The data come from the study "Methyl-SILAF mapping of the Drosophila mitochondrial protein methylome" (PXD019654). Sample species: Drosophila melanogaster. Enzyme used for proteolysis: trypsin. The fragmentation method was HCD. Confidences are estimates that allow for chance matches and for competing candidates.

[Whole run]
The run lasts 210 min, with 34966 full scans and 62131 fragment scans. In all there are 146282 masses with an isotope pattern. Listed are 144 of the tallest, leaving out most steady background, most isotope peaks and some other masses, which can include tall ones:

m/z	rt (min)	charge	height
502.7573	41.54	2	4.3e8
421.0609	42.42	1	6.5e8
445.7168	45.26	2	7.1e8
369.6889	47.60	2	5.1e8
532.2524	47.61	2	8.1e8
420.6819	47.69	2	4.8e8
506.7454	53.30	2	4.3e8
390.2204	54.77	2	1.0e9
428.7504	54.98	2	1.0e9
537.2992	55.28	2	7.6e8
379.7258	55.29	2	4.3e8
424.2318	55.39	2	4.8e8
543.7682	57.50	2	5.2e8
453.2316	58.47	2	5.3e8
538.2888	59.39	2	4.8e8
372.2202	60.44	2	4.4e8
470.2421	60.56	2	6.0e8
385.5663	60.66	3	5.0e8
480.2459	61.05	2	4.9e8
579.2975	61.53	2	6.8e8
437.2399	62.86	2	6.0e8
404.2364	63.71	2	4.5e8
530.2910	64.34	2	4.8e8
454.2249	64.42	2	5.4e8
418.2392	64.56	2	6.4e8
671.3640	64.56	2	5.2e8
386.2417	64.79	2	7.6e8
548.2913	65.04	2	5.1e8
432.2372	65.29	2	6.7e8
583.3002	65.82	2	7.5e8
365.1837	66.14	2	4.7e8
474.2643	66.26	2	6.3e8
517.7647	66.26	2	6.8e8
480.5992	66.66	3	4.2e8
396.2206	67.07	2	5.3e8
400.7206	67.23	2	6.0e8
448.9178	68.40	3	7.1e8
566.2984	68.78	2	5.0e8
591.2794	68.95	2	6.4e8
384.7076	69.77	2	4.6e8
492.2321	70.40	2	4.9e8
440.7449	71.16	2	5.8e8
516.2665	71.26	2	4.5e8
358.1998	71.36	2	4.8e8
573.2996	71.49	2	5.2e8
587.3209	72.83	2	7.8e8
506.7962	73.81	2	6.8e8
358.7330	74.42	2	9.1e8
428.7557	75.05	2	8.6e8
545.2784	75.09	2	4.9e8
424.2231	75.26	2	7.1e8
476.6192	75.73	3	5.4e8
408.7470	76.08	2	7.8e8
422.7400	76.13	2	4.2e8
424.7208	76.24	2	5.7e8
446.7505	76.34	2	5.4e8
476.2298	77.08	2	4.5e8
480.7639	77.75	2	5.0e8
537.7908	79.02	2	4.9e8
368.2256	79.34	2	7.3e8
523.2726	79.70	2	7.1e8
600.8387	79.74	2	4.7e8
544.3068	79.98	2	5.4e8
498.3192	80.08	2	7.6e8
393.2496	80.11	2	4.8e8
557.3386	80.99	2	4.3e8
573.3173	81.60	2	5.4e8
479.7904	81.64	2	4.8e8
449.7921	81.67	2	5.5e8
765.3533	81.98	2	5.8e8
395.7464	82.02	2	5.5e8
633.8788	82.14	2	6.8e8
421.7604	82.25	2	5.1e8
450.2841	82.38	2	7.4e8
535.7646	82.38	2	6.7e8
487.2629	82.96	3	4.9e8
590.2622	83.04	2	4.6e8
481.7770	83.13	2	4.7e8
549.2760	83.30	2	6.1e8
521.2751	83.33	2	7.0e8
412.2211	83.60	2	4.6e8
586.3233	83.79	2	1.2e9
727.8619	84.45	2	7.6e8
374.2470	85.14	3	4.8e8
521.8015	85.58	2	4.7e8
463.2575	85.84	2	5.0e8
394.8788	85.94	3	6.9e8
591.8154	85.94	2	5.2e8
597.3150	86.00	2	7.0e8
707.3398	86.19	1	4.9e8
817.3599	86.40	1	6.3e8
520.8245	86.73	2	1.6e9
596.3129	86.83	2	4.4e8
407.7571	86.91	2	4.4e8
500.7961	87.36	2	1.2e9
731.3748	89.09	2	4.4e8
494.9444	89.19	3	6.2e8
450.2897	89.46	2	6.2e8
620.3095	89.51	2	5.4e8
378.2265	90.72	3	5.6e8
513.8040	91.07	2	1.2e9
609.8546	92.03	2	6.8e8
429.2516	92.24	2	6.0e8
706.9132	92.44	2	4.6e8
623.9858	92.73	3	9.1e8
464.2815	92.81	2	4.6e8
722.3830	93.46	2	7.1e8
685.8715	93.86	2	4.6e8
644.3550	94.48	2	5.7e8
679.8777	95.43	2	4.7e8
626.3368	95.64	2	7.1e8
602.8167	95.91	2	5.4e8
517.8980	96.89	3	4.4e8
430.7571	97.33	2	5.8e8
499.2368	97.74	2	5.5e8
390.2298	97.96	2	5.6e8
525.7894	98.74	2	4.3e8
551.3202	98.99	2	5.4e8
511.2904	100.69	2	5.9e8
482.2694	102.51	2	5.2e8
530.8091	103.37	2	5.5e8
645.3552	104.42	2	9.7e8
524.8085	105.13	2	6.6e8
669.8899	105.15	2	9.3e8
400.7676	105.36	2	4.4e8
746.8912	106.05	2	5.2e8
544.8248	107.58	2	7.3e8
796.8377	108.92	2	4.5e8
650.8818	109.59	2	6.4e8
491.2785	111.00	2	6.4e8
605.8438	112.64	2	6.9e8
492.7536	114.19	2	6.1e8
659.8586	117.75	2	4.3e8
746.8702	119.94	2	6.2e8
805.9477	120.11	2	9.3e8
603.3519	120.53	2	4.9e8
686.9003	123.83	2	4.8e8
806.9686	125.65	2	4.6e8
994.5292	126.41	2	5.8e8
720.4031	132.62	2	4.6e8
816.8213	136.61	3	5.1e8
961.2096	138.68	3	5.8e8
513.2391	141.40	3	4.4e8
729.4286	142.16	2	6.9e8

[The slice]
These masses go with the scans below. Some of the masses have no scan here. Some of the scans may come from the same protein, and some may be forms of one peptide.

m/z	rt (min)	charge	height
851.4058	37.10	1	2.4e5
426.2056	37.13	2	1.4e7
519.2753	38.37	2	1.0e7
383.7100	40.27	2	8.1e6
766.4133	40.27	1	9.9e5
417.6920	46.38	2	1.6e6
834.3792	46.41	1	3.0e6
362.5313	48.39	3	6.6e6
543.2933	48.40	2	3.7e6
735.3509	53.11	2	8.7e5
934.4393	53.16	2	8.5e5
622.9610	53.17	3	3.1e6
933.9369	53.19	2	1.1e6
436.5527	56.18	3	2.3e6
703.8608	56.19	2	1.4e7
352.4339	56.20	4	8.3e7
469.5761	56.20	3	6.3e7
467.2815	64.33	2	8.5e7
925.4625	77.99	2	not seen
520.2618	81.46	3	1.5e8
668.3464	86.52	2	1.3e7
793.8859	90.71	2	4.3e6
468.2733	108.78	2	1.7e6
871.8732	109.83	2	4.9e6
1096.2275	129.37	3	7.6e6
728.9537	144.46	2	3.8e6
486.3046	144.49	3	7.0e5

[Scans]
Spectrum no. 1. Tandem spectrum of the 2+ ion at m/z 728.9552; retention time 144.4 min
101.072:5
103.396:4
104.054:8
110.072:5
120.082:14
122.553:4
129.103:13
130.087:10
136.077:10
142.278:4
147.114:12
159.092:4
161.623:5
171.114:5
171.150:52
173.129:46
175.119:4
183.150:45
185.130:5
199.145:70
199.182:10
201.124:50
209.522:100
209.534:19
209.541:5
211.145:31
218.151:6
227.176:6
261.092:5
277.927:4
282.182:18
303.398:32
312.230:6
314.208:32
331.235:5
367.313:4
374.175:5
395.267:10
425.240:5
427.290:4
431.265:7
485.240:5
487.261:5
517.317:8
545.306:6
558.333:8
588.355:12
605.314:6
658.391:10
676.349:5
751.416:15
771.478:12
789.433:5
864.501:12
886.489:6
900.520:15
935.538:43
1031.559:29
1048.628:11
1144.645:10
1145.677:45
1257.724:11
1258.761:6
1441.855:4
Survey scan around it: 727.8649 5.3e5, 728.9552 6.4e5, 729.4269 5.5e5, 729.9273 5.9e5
Plausible peptides:
1) VVLPIALYAWALK: 99%
Protein: NADH dehydrogenase [ubiquinone] 1 beta subcomplex subunit 4 (ND-B15, Q6IDF5)
Peak identities:
129.103 y1-H2O
130.087 y1-NH3
136.077 immonium Y
147.114 y1
159.092 immonium W
171.150 a2
199.145 b2
282.182 internal-PIA
312.230 b3
314.208 y3-NH3
331.235 y3
395.267 internal-LPIA
517.317 y4
558.333 internal-PIALY
588.355 y5
751.416 y6
864.501 y7
935.538 y8
1048.628 y9
1145.677 y10
1258.761 y11

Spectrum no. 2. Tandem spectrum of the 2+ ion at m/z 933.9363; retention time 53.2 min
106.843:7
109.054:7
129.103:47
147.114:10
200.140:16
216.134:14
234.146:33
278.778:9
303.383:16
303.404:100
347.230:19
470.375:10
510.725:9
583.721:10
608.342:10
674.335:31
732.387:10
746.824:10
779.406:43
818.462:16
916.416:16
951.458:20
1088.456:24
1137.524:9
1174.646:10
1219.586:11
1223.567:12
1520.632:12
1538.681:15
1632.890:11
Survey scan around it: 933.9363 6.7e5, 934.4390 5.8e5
Plausible peptides:
1) AKEGGGSGSGQGDGGGGGFISK: 90%
Protein: DnaJ homolog l(2)tid, mitochondrial (l(2)tid, Q27237)
Peak identities:
129.103 y1-H2O
147.114 y1
200.140 b2
216.134 y2-H2O
234.146 y2
347.230 y3
608.342 y6
779.406 y9
916.416 b11
951.458 y11
1088.456 b13
1223.567 y14
1520.632 b19
1538.681 y19

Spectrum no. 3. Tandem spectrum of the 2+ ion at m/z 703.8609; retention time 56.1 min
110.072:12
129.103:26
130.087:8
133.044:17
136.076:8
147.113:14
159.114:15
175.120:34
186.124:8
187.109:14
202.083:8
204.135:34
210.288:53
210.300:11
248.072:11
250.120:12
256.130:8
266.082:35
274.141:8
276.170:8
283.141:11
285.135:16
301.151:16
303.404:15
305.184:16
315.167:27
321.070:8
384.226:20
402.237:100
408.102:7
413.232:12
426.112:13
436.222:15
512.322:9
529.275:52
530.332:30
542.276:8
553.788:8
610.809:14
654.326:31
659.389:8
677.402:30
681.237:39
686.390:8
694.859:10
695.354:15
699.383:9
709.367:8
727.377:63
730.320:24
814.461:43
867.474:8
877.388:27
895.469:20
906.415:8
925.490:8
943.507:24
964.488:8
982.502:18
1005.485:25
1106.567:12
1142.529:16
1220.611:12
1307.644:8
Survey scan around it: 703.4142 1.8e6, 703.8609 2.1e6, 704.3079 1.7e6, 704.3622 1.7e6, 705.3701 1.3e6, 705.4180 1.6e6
Plausible peptides:
1) VSNYEHFKPTGK: 99%
Protein: NADH dehydrogenase [ubiquinone] 1 beta subcomplex subunit 4 (ND-B15, Q6IDF5)
Peak identities:
110.072 immonium H
129.103 y1-H2O
130.087 y1-NH3
136.076 immonium Y
147.113 y1
159.114 a2
186.124 y2-H2O
187.109 b2
202.083 internal-SN
204.135 y2
256.130 internal-PTG
276.170 internal-FK
283.141 b3-H2O
285.135 internal-HF
301.151 b3
305.184 y3
384.226 y4-H2O
402.237 y4
413.232 internal-HFK
512.322 y5-H2O
530.332 y5
542.276 internal-EHFK
553.788 y9²⁺
610.809 y10²⁺
654.326 y11²⁺
659.389 y6-H2O
677.402 y6
694.859 precursor-H2O²⁺
695.354 precursor-H2O²⁺ isotope
730.320 b6
814.461 y7
877.388 b7
925.490 y8-H2O
943.507 y8
1005.485 b8
1106.567 y9
1220.611 y10
1307.644 y11

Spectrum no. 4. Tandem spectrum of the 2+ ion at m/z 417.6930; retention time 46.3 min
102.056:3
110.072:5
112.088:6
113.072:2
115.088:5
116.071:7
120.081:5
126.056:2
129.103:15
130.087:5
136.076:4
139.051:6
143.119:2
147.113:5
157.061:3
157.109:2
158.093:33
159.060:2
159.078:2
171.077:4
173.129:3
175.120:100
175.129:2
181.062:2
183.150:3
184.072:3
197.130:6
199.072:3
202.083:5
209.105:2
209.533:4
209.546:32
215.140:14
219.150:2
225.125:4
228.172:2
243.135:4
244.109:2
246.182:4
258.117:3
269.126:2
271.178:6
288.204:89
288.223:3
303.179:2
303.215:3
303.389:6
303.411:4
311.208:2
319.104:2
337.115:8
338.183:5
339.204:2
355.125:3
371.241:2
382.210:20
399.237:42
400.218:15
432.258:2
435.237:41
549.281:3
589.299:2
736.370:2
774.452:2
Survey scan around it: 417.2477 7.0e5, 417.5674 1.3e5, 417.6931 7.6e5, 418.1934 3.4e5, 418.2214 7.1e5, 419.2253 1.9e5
Plausible peptides:
1) [Gln->pyro-Glu]-QSSNPYR: 98%
Protein: NADH dehydrogenase [ubiquinone] 1 beta subcomplex subunit 4 (ND-B15, Q6IDF5)
Peak identities:
112.088 immonium R-NH3
136.076 immonium Y
157.109 y1-H2O
158.093 y1-NH3
171.077 a2
175.120 y1
181.062 b2-H2O
199.072 b2
338.183 y2
435.237 y3
549.281 y4

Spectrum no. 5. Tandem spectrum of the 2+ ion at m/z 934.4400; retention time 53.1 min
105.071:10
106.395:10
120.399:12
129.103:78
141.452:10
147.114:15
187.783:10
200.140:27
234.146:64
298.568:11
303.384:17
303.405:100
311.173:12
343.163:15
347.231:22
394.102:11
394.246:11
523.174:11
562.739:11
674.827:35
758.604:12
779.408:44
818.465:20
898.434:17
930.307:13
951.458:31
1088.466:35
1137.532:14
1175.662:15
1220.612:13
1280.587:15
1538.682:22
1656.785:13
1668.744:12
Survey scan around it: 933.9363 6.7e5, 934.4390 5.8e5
Plausible peptides:
1) AKEGGGSGSGQGDGGGGGFISK selected as M+1: 90%
Protein: DnaJ homolog l(2)tid, mitochondrial (l(2)tid, Q27237)
Peak identities:
129.103 y1-H2O
147.114 y1
200.140 b2
234.146 y2
311.173 b3-H2O
347.231 y3
779.408 y9
951.458 y11
1088.466 b13
1280.587 y15
1538.682 y19

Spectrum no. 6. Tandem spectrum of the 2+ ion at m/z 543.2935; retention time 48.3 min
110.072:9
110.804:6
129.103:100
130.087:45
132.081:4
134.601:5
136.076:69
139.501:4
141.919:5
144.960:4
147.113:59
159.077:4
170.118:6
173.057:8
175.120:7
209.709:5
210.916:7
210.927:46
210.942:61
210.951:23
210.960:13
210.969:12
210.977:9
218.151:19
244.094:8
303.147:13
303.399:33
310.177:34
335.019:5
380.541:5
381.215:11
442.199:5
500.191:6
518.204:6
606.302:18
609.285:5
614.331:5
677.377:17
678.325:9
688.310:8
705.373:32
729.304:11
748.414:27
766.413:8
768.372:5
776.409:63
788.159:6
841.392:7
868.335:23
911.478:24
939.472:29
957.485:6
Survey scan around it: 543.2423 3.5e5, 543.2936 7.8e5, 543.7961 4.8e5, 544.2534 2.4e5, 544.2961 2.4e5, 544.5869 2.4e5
Plausible peptides:
1) YRTGQVAYK: 99%
Protein: NADH dehydrogenase [ubiquinone] 1 beta subcomplex subunit 4 (ND-B15, Q6IDF5)
Peak identities:
129.103 y1-H2O
130.087 y1-NH3
136.076 immonium Y
147.113 y1
159.077 internal-TG
303.147 b2-NH3
310.177 y2
381.215 y3
606.302 b5
677.377 a6
705.373 b6
748.414 a7
766.413 y7
776.409 b7
911.478 a8
939.472 b8

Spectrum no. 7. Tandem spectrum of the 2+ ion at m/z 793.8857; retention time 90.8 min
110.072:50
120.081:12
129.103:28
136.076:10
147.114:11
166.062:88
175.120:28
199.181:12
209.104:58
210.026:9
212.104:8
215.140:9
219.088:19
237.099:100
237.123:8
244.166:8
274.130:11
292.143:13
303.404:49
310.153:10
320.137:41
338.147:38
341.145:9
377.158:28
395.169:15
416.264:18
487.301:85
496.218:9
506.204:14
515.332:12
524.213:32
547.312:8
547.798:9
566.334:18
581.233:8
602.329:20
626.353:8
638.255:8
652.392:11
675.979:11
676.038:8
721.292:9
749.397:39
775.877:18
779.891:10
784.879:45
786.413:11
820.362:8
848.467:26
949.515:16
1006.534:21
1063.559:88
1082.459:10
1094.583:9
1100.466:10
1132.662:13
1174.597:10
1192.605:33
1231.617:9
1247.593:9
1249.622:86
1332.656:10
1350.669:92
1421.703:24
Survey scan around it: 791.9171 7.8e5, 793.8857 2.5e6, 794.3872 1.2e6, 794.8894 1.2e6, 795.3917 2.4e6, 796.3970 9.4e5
Plausible peptides:
1) [Formyl]-HATGEGGTVFDAGLAR: 90%
Protein: NADH dehydrogenase [ubiquinone] 1 beta subcomplex subunit 4 (ND-B15, Q6IDF5)
Peak identities:
110.072 immonium H
120.081 immonium F
166.062 b1
175.120 y1
209.104 a2
219.088 b2-H2O
237.099 b2
310.153 a3
320.137 b3-H2O
338.147 b3
377.158 b4-H2O
395.169 b4
416.264 y4
487.301 y5
496.218 a5
506.204 b5-H2O
524.213 b5
581.233 b6
602.329 y6
638.255 b7
721.292 b8-H2O
749.397 y7
784.879 precursor-H2O²⁺
820.362 b9-H2O
848.467 y8
949.515 y9
1006.534 y10
1063.559 y11
1082.459 b11-H2O
1100.466 b11
1174.597 y12-H2O
1192.605 y12
1231.617 y13-H2O
1249.622 y13
1332.656 y14-H2O
1350.669 y14
1421.703 y15

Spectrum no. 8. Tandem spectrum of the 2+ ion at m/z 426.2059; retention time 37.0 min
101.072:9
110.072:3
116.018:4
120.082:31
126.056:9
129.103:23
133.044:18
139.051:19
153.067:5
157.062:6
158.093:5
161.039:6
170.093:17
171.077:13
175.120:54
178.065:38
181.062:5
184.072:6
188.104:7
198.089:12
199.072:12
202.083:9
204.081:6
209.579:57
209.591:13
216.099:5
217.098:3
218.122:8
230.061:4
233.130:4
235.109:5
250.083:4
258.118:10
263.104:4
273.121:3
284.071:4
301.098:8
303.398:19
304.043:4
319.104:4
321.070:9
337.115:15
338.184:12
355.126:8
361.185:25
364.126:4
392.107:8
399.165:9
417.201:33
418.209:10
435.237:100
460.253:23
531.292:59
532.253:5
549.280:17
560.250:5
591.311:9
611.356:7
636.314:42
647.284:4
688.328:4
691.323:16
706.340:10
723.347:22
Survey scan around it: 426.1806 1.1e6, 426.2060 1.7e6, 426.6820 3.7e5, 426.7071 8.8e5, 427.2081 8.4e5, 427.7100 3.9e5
Relative to scan 4, this peptide measures about 17.03 Da heavier. Shared peaks include scan 4's y1, y2, y3 and y4. Shifted by that mass: that scan's b2 to 216.099.
Plausible peptides:
1) QSSNPYR: 99%
Protein: NADH dehydrogenase [ubiquinone] 1 beta subcomplex subunit 4 (ND-B15, Q6IDF5)
Peak identities:
101.072 a1
158.093 y1-NH3
175.120 y1
188.104 a2
198.089 b2-H2O
199.072 b2-NH3
216.099 b2
338.184 y2
399.165 b4-H2O
417.201 precursor-H2O²⁺
418.209 y3-NH3
435.237 y3
532.253 y4-NH3
549.280 y4
636.314 y5
723.347 y6
Probably mixed in: C[Carbamidomethyl]C[Carbamidomethyl]AVADR (2+), giving b2 321.070, y3 361.185, b3 392.107, y4 460.253, y5 531.292, y6 691.323

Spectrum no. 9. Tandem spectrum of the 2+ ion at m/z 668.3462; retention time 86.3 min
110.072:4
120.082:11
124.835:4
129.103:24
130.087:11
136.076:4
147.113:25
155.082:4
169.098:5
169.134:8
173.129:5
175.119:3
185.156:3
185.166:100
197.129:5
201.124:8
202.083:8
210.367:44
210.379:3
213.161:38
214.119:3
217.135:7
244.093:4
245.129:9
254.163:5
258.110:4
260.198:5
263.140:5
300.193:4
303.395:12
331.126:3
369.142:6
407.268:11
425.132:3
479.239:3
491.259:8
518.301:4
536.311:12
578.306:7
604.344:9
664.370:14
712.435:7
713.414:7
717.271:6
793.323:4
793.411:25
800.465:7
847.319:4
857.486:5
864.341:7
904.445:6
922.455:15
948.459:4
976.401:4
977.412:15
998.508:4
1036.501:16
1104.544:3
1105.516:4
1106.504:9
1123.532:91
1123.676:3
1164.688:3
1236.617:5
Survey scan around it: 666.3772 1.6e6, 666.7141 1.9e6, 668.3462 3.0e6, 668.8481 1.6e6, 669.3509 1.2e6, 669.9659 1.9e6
Plausible peptides:
1) VLSNEEQEFIK: 99%
Protein: NADH dehydrogenase [ubiquinone] 1 beta subcomplex subunit 4 (ND-B15, Q6IDF5)
Peak identities:
120.082 immonium F
129.103 y1-H2O
130.087 y1-NH3
147.113 y1
173.129 internal-LS-CO
185.166 a2
201.124 internal-LS
202.083 internal-SN
213.161 b2
244.093 internal-NE
258.110 internal-EQ
260.198 y2
300.193 b3
331.126 internal-SNE
407.268 y3
518.301 y4-H2O
536.311 y4
664.370 y5
793.411 y6
904.445 y7-H2O
922.455 y7
1036.501 y8
1105.516 y9-H2O
1106.504 y9-NH3
1123.532 y9
1236.617 y10

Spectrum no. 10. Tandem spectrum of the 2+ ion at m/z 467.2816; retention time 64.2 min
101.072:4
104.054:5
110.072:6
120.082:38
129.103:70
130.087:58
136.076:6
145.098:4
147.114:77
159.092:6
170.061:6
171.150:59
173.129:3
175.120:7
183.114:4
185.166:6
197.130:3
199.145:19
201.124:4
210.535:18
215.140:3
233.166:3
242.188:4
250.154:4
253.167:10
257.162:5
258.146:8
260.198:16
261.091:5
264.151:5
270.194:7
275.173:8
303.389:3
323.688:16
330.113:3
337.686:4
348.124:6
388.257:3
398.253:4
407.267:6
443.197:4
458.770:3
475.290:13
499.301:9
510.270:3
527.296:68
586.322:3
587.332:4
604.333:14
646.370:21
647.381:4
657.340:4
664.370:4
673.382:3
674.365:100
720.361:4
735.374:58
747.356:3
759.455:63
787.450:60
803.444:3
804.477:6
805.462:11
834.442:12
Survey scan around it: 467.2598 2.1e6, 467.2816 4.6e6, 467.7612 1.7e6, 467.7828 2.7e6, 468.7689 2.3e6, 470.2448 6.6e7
Plausible peptides:
1) LRQEFLK: 75%
2) LRQEFIK: 20%
Protein: NADH dehydrogenase [ubiquinone] 1 beta subcomplex subunit 4 (ND-B15, Q6IDF5)
Peak identities for the first candidate:
101.072 immonium Q
120.082 immonium F
129.103 y1-H2O
130.087 y1-NH3
147.114 y1
242.188 y2-H2O
253.167 b2-NH3
260.198 y2
264.151 b4²⁺
270.194 b2
337.686 b5²⁺
398.253 b3
407.267 y3
458.770 precursor-NH3²⁺
499.301 a4
510.270 b4-NH3
527.296 b4
646.370 a5
657.340 b5-NH3
664.370 y5
674.365 b5
759.455 a6
787.450 b6
803.444 y6-NH3

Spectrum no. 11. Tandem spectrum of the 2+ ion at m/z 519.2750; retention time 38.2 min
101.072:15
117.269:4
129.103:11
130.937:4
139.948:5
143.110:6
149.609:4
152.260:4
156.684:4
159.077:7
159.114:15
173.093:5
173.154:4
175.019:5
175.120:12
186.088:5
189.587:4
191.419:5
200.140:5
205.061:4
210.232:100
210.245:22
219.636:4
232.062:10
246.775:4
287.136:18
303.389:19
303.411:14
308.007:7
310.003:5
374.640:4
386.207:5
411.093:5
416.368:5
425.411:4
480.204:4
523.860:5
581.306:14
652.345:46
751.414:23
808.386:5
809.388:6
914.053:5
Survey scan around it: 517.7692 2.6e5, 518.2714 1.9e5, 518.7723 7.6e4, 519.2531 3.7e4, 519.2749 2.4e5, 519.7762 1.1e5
Plausible peptides:
1) TGQVAYKDR: 99%
Protein: NADH dehydrogenase [ubiquinone] 1 beta subcomplex subunit 4 (ND-B15, Q6IDF5)
Peak identities:
101.072 immonium Q
159.077 b2
175.120 y1
287.136 b3
386.207 b4
581.306 y4
652.345 y5
751.414 y6

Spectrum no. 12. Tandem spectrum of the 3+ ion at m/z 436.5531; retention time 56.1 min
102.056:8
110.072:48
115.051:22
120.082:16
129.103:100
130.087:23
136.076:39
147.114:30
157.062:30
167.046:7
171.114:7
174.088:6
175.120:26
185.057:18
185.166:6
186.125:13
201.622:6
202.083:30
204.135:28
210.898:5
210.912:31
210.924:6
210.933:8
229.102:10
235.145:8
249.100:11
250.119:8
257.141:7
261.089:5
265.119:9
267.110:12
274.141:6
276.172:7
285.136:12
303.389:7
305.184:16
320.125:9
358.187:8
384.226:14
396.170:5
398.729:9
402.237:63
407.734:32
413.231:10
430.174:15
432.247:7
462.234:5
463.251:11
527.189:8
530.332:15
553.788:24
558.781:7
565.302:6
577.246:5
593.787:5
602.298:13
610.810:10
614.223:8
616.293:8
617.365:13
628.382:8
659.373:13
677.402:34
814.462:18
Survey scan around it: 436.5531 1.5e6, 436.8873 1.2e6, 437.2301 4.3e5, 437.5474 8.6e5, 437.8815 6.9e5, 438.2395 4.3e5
Against scan 3, the neutral mass is about 99.07 Da lighter. The two peak together, so the shorter may have broken off the longer in the ion source. Shared peaks include that scan's y2, y3, y4, y5, y6, y7, y9²⁺ and y10²⁺. Moved by the same mass: that scan's b3 to 202.083 (b2 here).
Plausible peptides:
1) SNYEHFKPTGK: 99%
Protein: NADH dehydrogenase [ubiquinone] 1 beta subcomplex subunit 4 (ND-B15, Q6IDF5)
Peak identities:
102.056 immonium E
110.072 immonium H
120.082 immonium F
129.103 y1-H2O
130.087 y1-NH3
136.076 immonium Y
147.114 y1
174.088 a2
185.057 b2-NH3
186.125 y2-H2O
201.622 y4²⁺
202.083 b2
204.135 y2
249.100 internal-EH-H2O
257.141 internal-HF-CO
267.110 internal-EH
276.172 internal-FK
285.136 internal-HF
305.184 y3
384.226 y4-H2O
398.729 y7-H2O²⁺
402.237 y4
407.734 y7²⁺
413.231 internal-HFK
430.174 internal-YEH
463.251 y8-H2O²⁺
530.332 y5
553.788 y9²⁺
577.246 internal-YEHF
602.298 y10-NH3²⁺
610.810 y10²⁺
614.223 b5-NH3
677.402 y6
814.462 y7

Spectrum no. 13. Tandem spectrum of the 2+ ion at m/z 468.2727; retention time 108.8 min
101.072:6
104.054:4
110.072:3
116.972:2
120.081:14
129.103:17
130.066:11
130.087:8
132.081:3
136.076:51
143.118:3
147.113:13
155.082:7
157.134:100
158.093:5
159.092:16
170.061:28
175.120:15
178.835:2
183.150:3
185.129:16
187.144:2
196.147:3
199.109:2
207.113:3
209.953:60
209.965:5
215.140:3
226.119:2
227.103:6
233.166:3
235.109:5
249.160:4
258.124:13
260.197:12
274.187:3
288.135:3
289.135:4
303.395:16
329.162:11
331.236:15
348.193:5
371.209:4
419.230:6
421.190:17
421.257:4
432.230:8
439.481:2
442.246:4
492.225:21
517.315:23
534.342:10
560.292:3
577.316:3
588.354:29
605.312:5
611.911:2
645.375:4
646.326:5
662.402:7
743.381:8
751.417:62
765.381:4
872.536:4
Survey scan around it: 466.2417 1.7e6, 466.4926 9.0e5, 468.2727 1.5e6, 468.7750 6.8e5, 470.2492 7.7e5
Against scan 1, the neutral mass is about 521.37 Da lighter. Shared peaks include that scan's y1, y3, y4, y5 and y6.
Plausible peptides:
1) ALYAWALK: 99%
Protein: NADH dehydrogenase [ubiquinone] 1 beta subcomplex subunit 4 (ND-B15, Q6IDF5)
Peak identities:
129.103 y1-H2O
130.087 y1-NH3
136.076 immonium Y
147.113 y1
157.134 a2
159.092 immonium W
185.129 b2
207.113 internal-YA-CO
235.109 internal-YA
258.124 internal-AW
260.197 y2
329.162 internal-AWA
331.236 y3
348.193 b3
371.209 internal-WAL
419.230 b4
421.190 internal-YAW
442.246 internal-AWAL
492.225 internal-YAWA
517.315 y4
577.316 a5
588.354 y5
605.312 b5
751.417 y6

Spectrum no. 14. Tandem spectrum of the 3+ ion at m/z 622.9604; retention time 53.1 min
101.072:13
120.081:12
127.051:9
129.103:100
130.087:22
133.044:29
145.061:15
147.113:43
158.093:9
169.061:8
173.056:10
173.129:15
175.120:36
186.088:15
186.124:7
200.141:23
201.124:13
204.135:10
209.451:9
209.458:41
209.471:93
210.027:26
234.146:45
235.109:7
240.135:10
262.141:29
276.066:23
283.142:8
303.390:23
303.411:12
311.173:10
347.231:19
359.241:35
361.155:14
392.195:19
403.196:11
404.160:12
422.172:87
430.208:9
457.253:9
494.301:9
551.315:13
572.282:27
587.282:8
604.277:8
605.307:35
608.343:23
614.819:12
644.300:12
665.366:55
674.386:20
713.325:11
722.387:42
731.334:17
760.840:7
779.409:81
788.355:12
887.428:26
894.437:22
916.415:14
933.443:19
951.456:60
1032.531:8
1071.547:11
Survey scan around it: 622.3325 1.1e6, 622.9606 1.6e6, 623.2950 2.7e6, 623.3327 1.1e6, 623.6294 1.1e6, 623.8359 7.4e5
Same neutral mass as scan 2, at another charge and at about the same time. Shared peaks include scan 2's b2, b11, y1, y2, y3, y6, y9 and y11.
Plausible peptides:
1) AKEGGGSGSGQGDGGGGGFISK: 99%
Protein: DnaJ homolog l(2)tid, mitochondrial (l(2)tid, Q27237)
Peak identities:
101.072 immonium Q
120.081 immonium F
129.103 y1-H2O
130.087 y1-NH3
147.113 y1
200.141 b2
234.146 y2
311.173 b3-H2O
347.231 y3
494.301 y4
551.315 y5
587.282 b7
608.343 y6
644.300 b8
665.366 y7
713.325 b9-H2O
722.387 y8
731.334 b9
760.840 y19-H2O²⁺
779.409 y9
788.355 b10
894.437 y10
916.415 b11
933.443 y11-H2O
951.456 y11

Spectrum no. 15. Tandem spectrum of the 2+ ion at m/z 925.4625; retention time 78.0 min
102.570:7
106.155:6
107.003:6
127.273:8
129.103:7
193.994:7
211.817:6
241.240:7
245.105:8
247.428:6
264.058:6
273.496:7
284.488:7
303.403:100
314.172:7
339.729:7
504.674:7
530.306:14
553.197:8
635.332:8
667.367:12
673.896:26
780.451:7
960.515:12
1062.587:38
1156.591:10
Plausible peptides:
1) AELEEDTPGQIHGIANR: 90%
Protein: DnaJ homolog l(2)tid, mitochondrial (l(2)tid, Q27237)
Peak identities:
314.172 b3
530.306 y5
667.367 y6
780.451 y7
1062.587 y10

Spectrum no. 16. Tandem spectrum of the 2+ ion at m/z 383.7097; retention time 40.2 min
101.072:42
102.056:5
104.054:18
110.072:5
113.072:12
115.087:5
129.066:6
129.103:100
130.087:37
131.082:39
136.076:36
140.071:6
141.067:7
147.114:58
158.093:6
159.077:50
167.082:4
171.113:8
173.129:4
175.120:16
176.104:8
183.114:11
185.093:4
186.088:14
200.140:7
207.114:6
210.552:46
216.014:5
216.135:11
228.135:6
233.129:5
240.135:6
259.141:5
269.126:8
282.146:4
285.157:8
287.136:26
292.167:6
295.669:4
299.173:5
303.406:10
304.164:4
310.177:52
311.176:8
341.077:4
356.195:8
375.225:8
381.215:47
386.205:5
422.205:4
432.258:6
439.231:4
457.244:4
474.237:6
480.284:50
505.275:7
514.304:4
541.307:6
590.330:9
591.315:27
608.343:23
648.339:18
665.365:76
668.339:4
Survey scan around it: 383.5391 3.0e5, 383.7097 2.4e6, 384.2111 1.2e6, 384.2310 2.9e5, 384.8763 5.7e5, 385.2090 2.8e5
Compared with scan 11, this peptide measures about 271.13 Da lighter. The peaks in common include that scan's b2, b3 and b4. Moved by the same mass: that scan's y4 to 310.177 (y2 here), y5 to 381.215 (y3 here), y6 to 480.284 (y4 here).
Plausible peptides:
1) TGQVAYK: 99%
Protein: NADH dehydrogenase [ubiquinone] 1 beta subcomplex subunit 4 (ND-B15, Q6IDF5)
Peak identities:
101.072 immonium Q
129.103 y1-H2O
130.087 y1-NH3
131.082 a2
136.076 immonium Y
141.067 b2-H2O
147.114 y1
158.093 internal-GQ-CO
159.077 b2
171.113 internal-VA
186.088 internal-GQ
200.140 internal-QV-CO
228.135 internal-QV
259.141 a3
269.126 b3-H2O
285.157 internal-GQV
287.136 b3
292.167 y2-H2O
299.173 internal-QVA
310.177 y2
356.195 internal-GQVA
381.215 y3
386.205 b4
439.231 b5-H2O
457.244 b5
480.284 y4
591.315 y5-NH3
608.343 y5
648.339 y6-NH3
665.365 y6

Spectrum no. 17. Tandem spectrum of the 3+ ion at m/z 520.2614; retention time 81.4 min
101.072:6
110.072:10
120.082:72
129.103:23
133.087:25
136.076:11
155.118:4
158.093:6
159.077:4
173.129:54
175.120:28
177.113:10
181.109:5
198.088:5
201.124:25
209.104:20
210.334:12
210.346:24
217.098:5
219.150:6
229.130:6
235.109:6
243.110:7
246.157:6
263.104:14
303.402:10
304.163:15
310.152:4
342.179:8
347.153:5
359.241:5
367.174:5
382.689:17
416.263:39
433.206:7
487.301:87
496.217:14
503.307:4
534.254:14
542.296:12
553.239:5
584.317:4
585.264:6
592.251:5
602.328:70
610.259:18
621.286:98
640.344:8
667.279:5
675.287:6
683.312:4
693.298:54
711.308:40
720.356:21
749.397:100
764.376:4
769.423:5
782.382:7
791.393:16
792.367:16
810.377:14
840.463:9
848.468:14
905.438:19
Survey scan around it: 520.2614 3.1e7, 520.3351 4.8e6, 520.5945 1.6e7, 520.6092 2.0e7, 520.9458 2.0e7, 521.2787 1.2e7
Against scan 7, this peptide measures about 27.99 Da lighter. Shared peaks include that scan's y1, y4, y5, y6, y7 and y8. Shifted by that mass: scan 7's b2 to 209.104, b3 to 310.152, b4 to 367.174, b5 to 496.217, b6 to 553.239.
Plausible peptides:
1) HATGEGGTVFDAGLAR: 99%
Protein: NADH dehydrogenase [ubiquinone] 1 beta subcomplex subunit 4 (ND-B15, Q6IDF5)
Peak identities:
110.072 immonium H
120.082 immonium F
158.093 y1-NH3
159.077 internal-TG
175.120 y1
181.109 a2
209.104 b2
229.130 y2-NH3
235.109 internal-FD-CO
246.157 y2
263.104 internal-FD
310.152 b3
347.153 b8-H2O²⁺
359.241 y3
367.174 b4
416.263 y4
487.301 y5
496.217 b5
553.239 b6
584.317 y6-H2O
592.251 b7-H2O
602.328 y6
610.259 b7
683.312 a8
693.298 b8-H2O
711.308 b8
749.397 y7
782.382 a9
792.367 b9-H2O
810.377 b9
848.468 y8
Probably mixed in: TVVNQLNAVSTEER (3+), giving b2 201.124, y2 304.163, y3 433.206, y4 534.254, b5 542.296, y5 621.286, y6 720.356, b7 769.423, y7 791.393, b8 840.463, y8 905.438

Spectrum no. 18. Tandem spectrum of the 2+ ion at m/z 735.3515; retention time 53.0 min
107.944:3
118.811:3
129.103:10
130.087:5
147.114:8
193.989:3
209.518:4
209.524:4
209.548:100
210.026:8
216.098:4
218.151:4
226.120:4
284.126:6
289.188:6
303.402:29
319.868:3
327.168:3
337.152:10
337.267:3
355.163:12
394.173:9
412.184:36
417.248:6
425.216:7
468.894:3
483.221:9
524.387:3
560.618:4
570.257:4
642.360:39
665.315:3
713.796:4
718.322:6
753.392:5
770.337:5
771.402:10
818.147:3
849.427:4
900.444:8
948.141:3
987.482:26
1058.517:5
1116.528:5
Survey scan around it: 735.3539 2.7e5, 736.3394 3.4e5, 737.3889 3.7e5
Plausible peptides:
1) [Gln->pyro-Glu]-QATAGASEEPGAGAAAK: 99%
Protein: DnaJ homolog l(2)tid, mitochondrial (l(2)tid, Q27237)
Peak identities:
129.103 y1-H2O
130.087 y1-NH3
147.114 y1
216.098 internal-GAS
218.151 y2
226.120 internal-PGA
284.126 b3
289.188 y3
327.168 a4
337.152 b4-H2O
355.163 b4
394.173 b5-H2O
412.184 b5
417.248 y5
425.216 internal-PGAGAA
483.221 b6
570.257 b7
642.360 y8
753.392 y9-H2O
771.402 y9
900.444 y10
987.482 y11
1058.517 y12

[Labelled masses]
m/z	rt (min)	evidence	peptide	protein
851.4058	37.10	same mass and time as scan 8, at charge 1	QSSNPYR	ND-B15
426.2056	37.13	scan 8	QSSNPYR	ND-B15
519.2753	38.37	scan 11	TGQVAYKDR	ND-B15
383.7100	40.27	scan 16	TGQVAYK	ND-B15
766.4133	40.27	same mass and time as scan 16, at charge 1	TGQVAYK	ND-B15
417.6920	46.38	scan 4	[Gln->pyro-Glu]-QSSNPYR	ND-B15
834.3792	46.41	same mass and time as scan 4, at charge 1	[Gln->pyro-Glu]-QSSNPYR	ND-B15
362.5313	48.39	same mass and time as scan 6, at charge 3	YRTGQVAYK	ND-B15
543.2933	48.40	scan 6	YRTGQVAYK	ND-B15
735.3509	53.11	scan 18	[Gln->pyro-Glu]-QATAGASEEPGAGAAAK	l(2)tid
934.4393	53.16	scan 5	AKEGGGSGSGQGDGGGGGFISK selected as M+1	l(2)tid
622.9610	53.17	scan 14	AKEGGGSGSGQGDGGGGGFISK	l(2)tid
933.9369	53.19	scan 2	AKEGGGSGSGQGDGGGGGFISK	l(2)tid
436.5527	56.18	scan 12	SNYEHFKPTGK	ND-B15
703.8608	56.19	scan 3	VSNYEHFKPTGK	ND-B15
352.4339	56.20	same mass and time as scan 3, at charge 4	VSNYEHFKPTGK	ND-B15
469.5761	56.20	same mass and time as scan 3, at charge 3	VSNYEHFKPTGK	ND-B15
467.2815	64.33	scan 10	LRQEFLK (I or L uncertain)	ND-B15
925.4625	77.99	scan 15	AELEEDTPGQIHGIANR	l(2)tid
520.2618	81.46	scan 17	HATGEGGTVFDAGLAR	ND-B15
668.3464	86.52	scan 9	VLSNEEQEFIK	ND-B15
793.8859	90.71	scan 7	[Formyl]-HATGEGGTVFDAGLAR	ND-B15
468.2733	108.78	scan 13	ALYAWALK	ND-B15
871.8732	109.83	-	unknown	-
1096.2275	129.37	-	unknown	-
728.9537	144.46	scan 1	VVLPIALYAWALK	ND-B15
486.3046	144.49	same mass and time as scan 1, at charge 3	VVLPIALYAWALK	ND-B15

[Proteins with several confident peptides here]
- Scans 1, 3, 4, 6, 7, 8, 9, 10, 11, 12, 13, 16 and 17: 11 peptides of NADH dehydrogenase [ubiquinone] 1 beta subcomplex subunit 4 (ND-B15, Q6IDF5). These scans cover residues 2-12, 21-50, 56-67, 76-88 and 98-108 of its 113 residues.
- Scans 2, 5, 14, 15 and 18: 3 peptides of DnaJ homolog l(2)tid, mitochondrial (l(2)tid, Q27237). These scans cover residues 421-437, 443-459 and 493-514 of its 520 residues.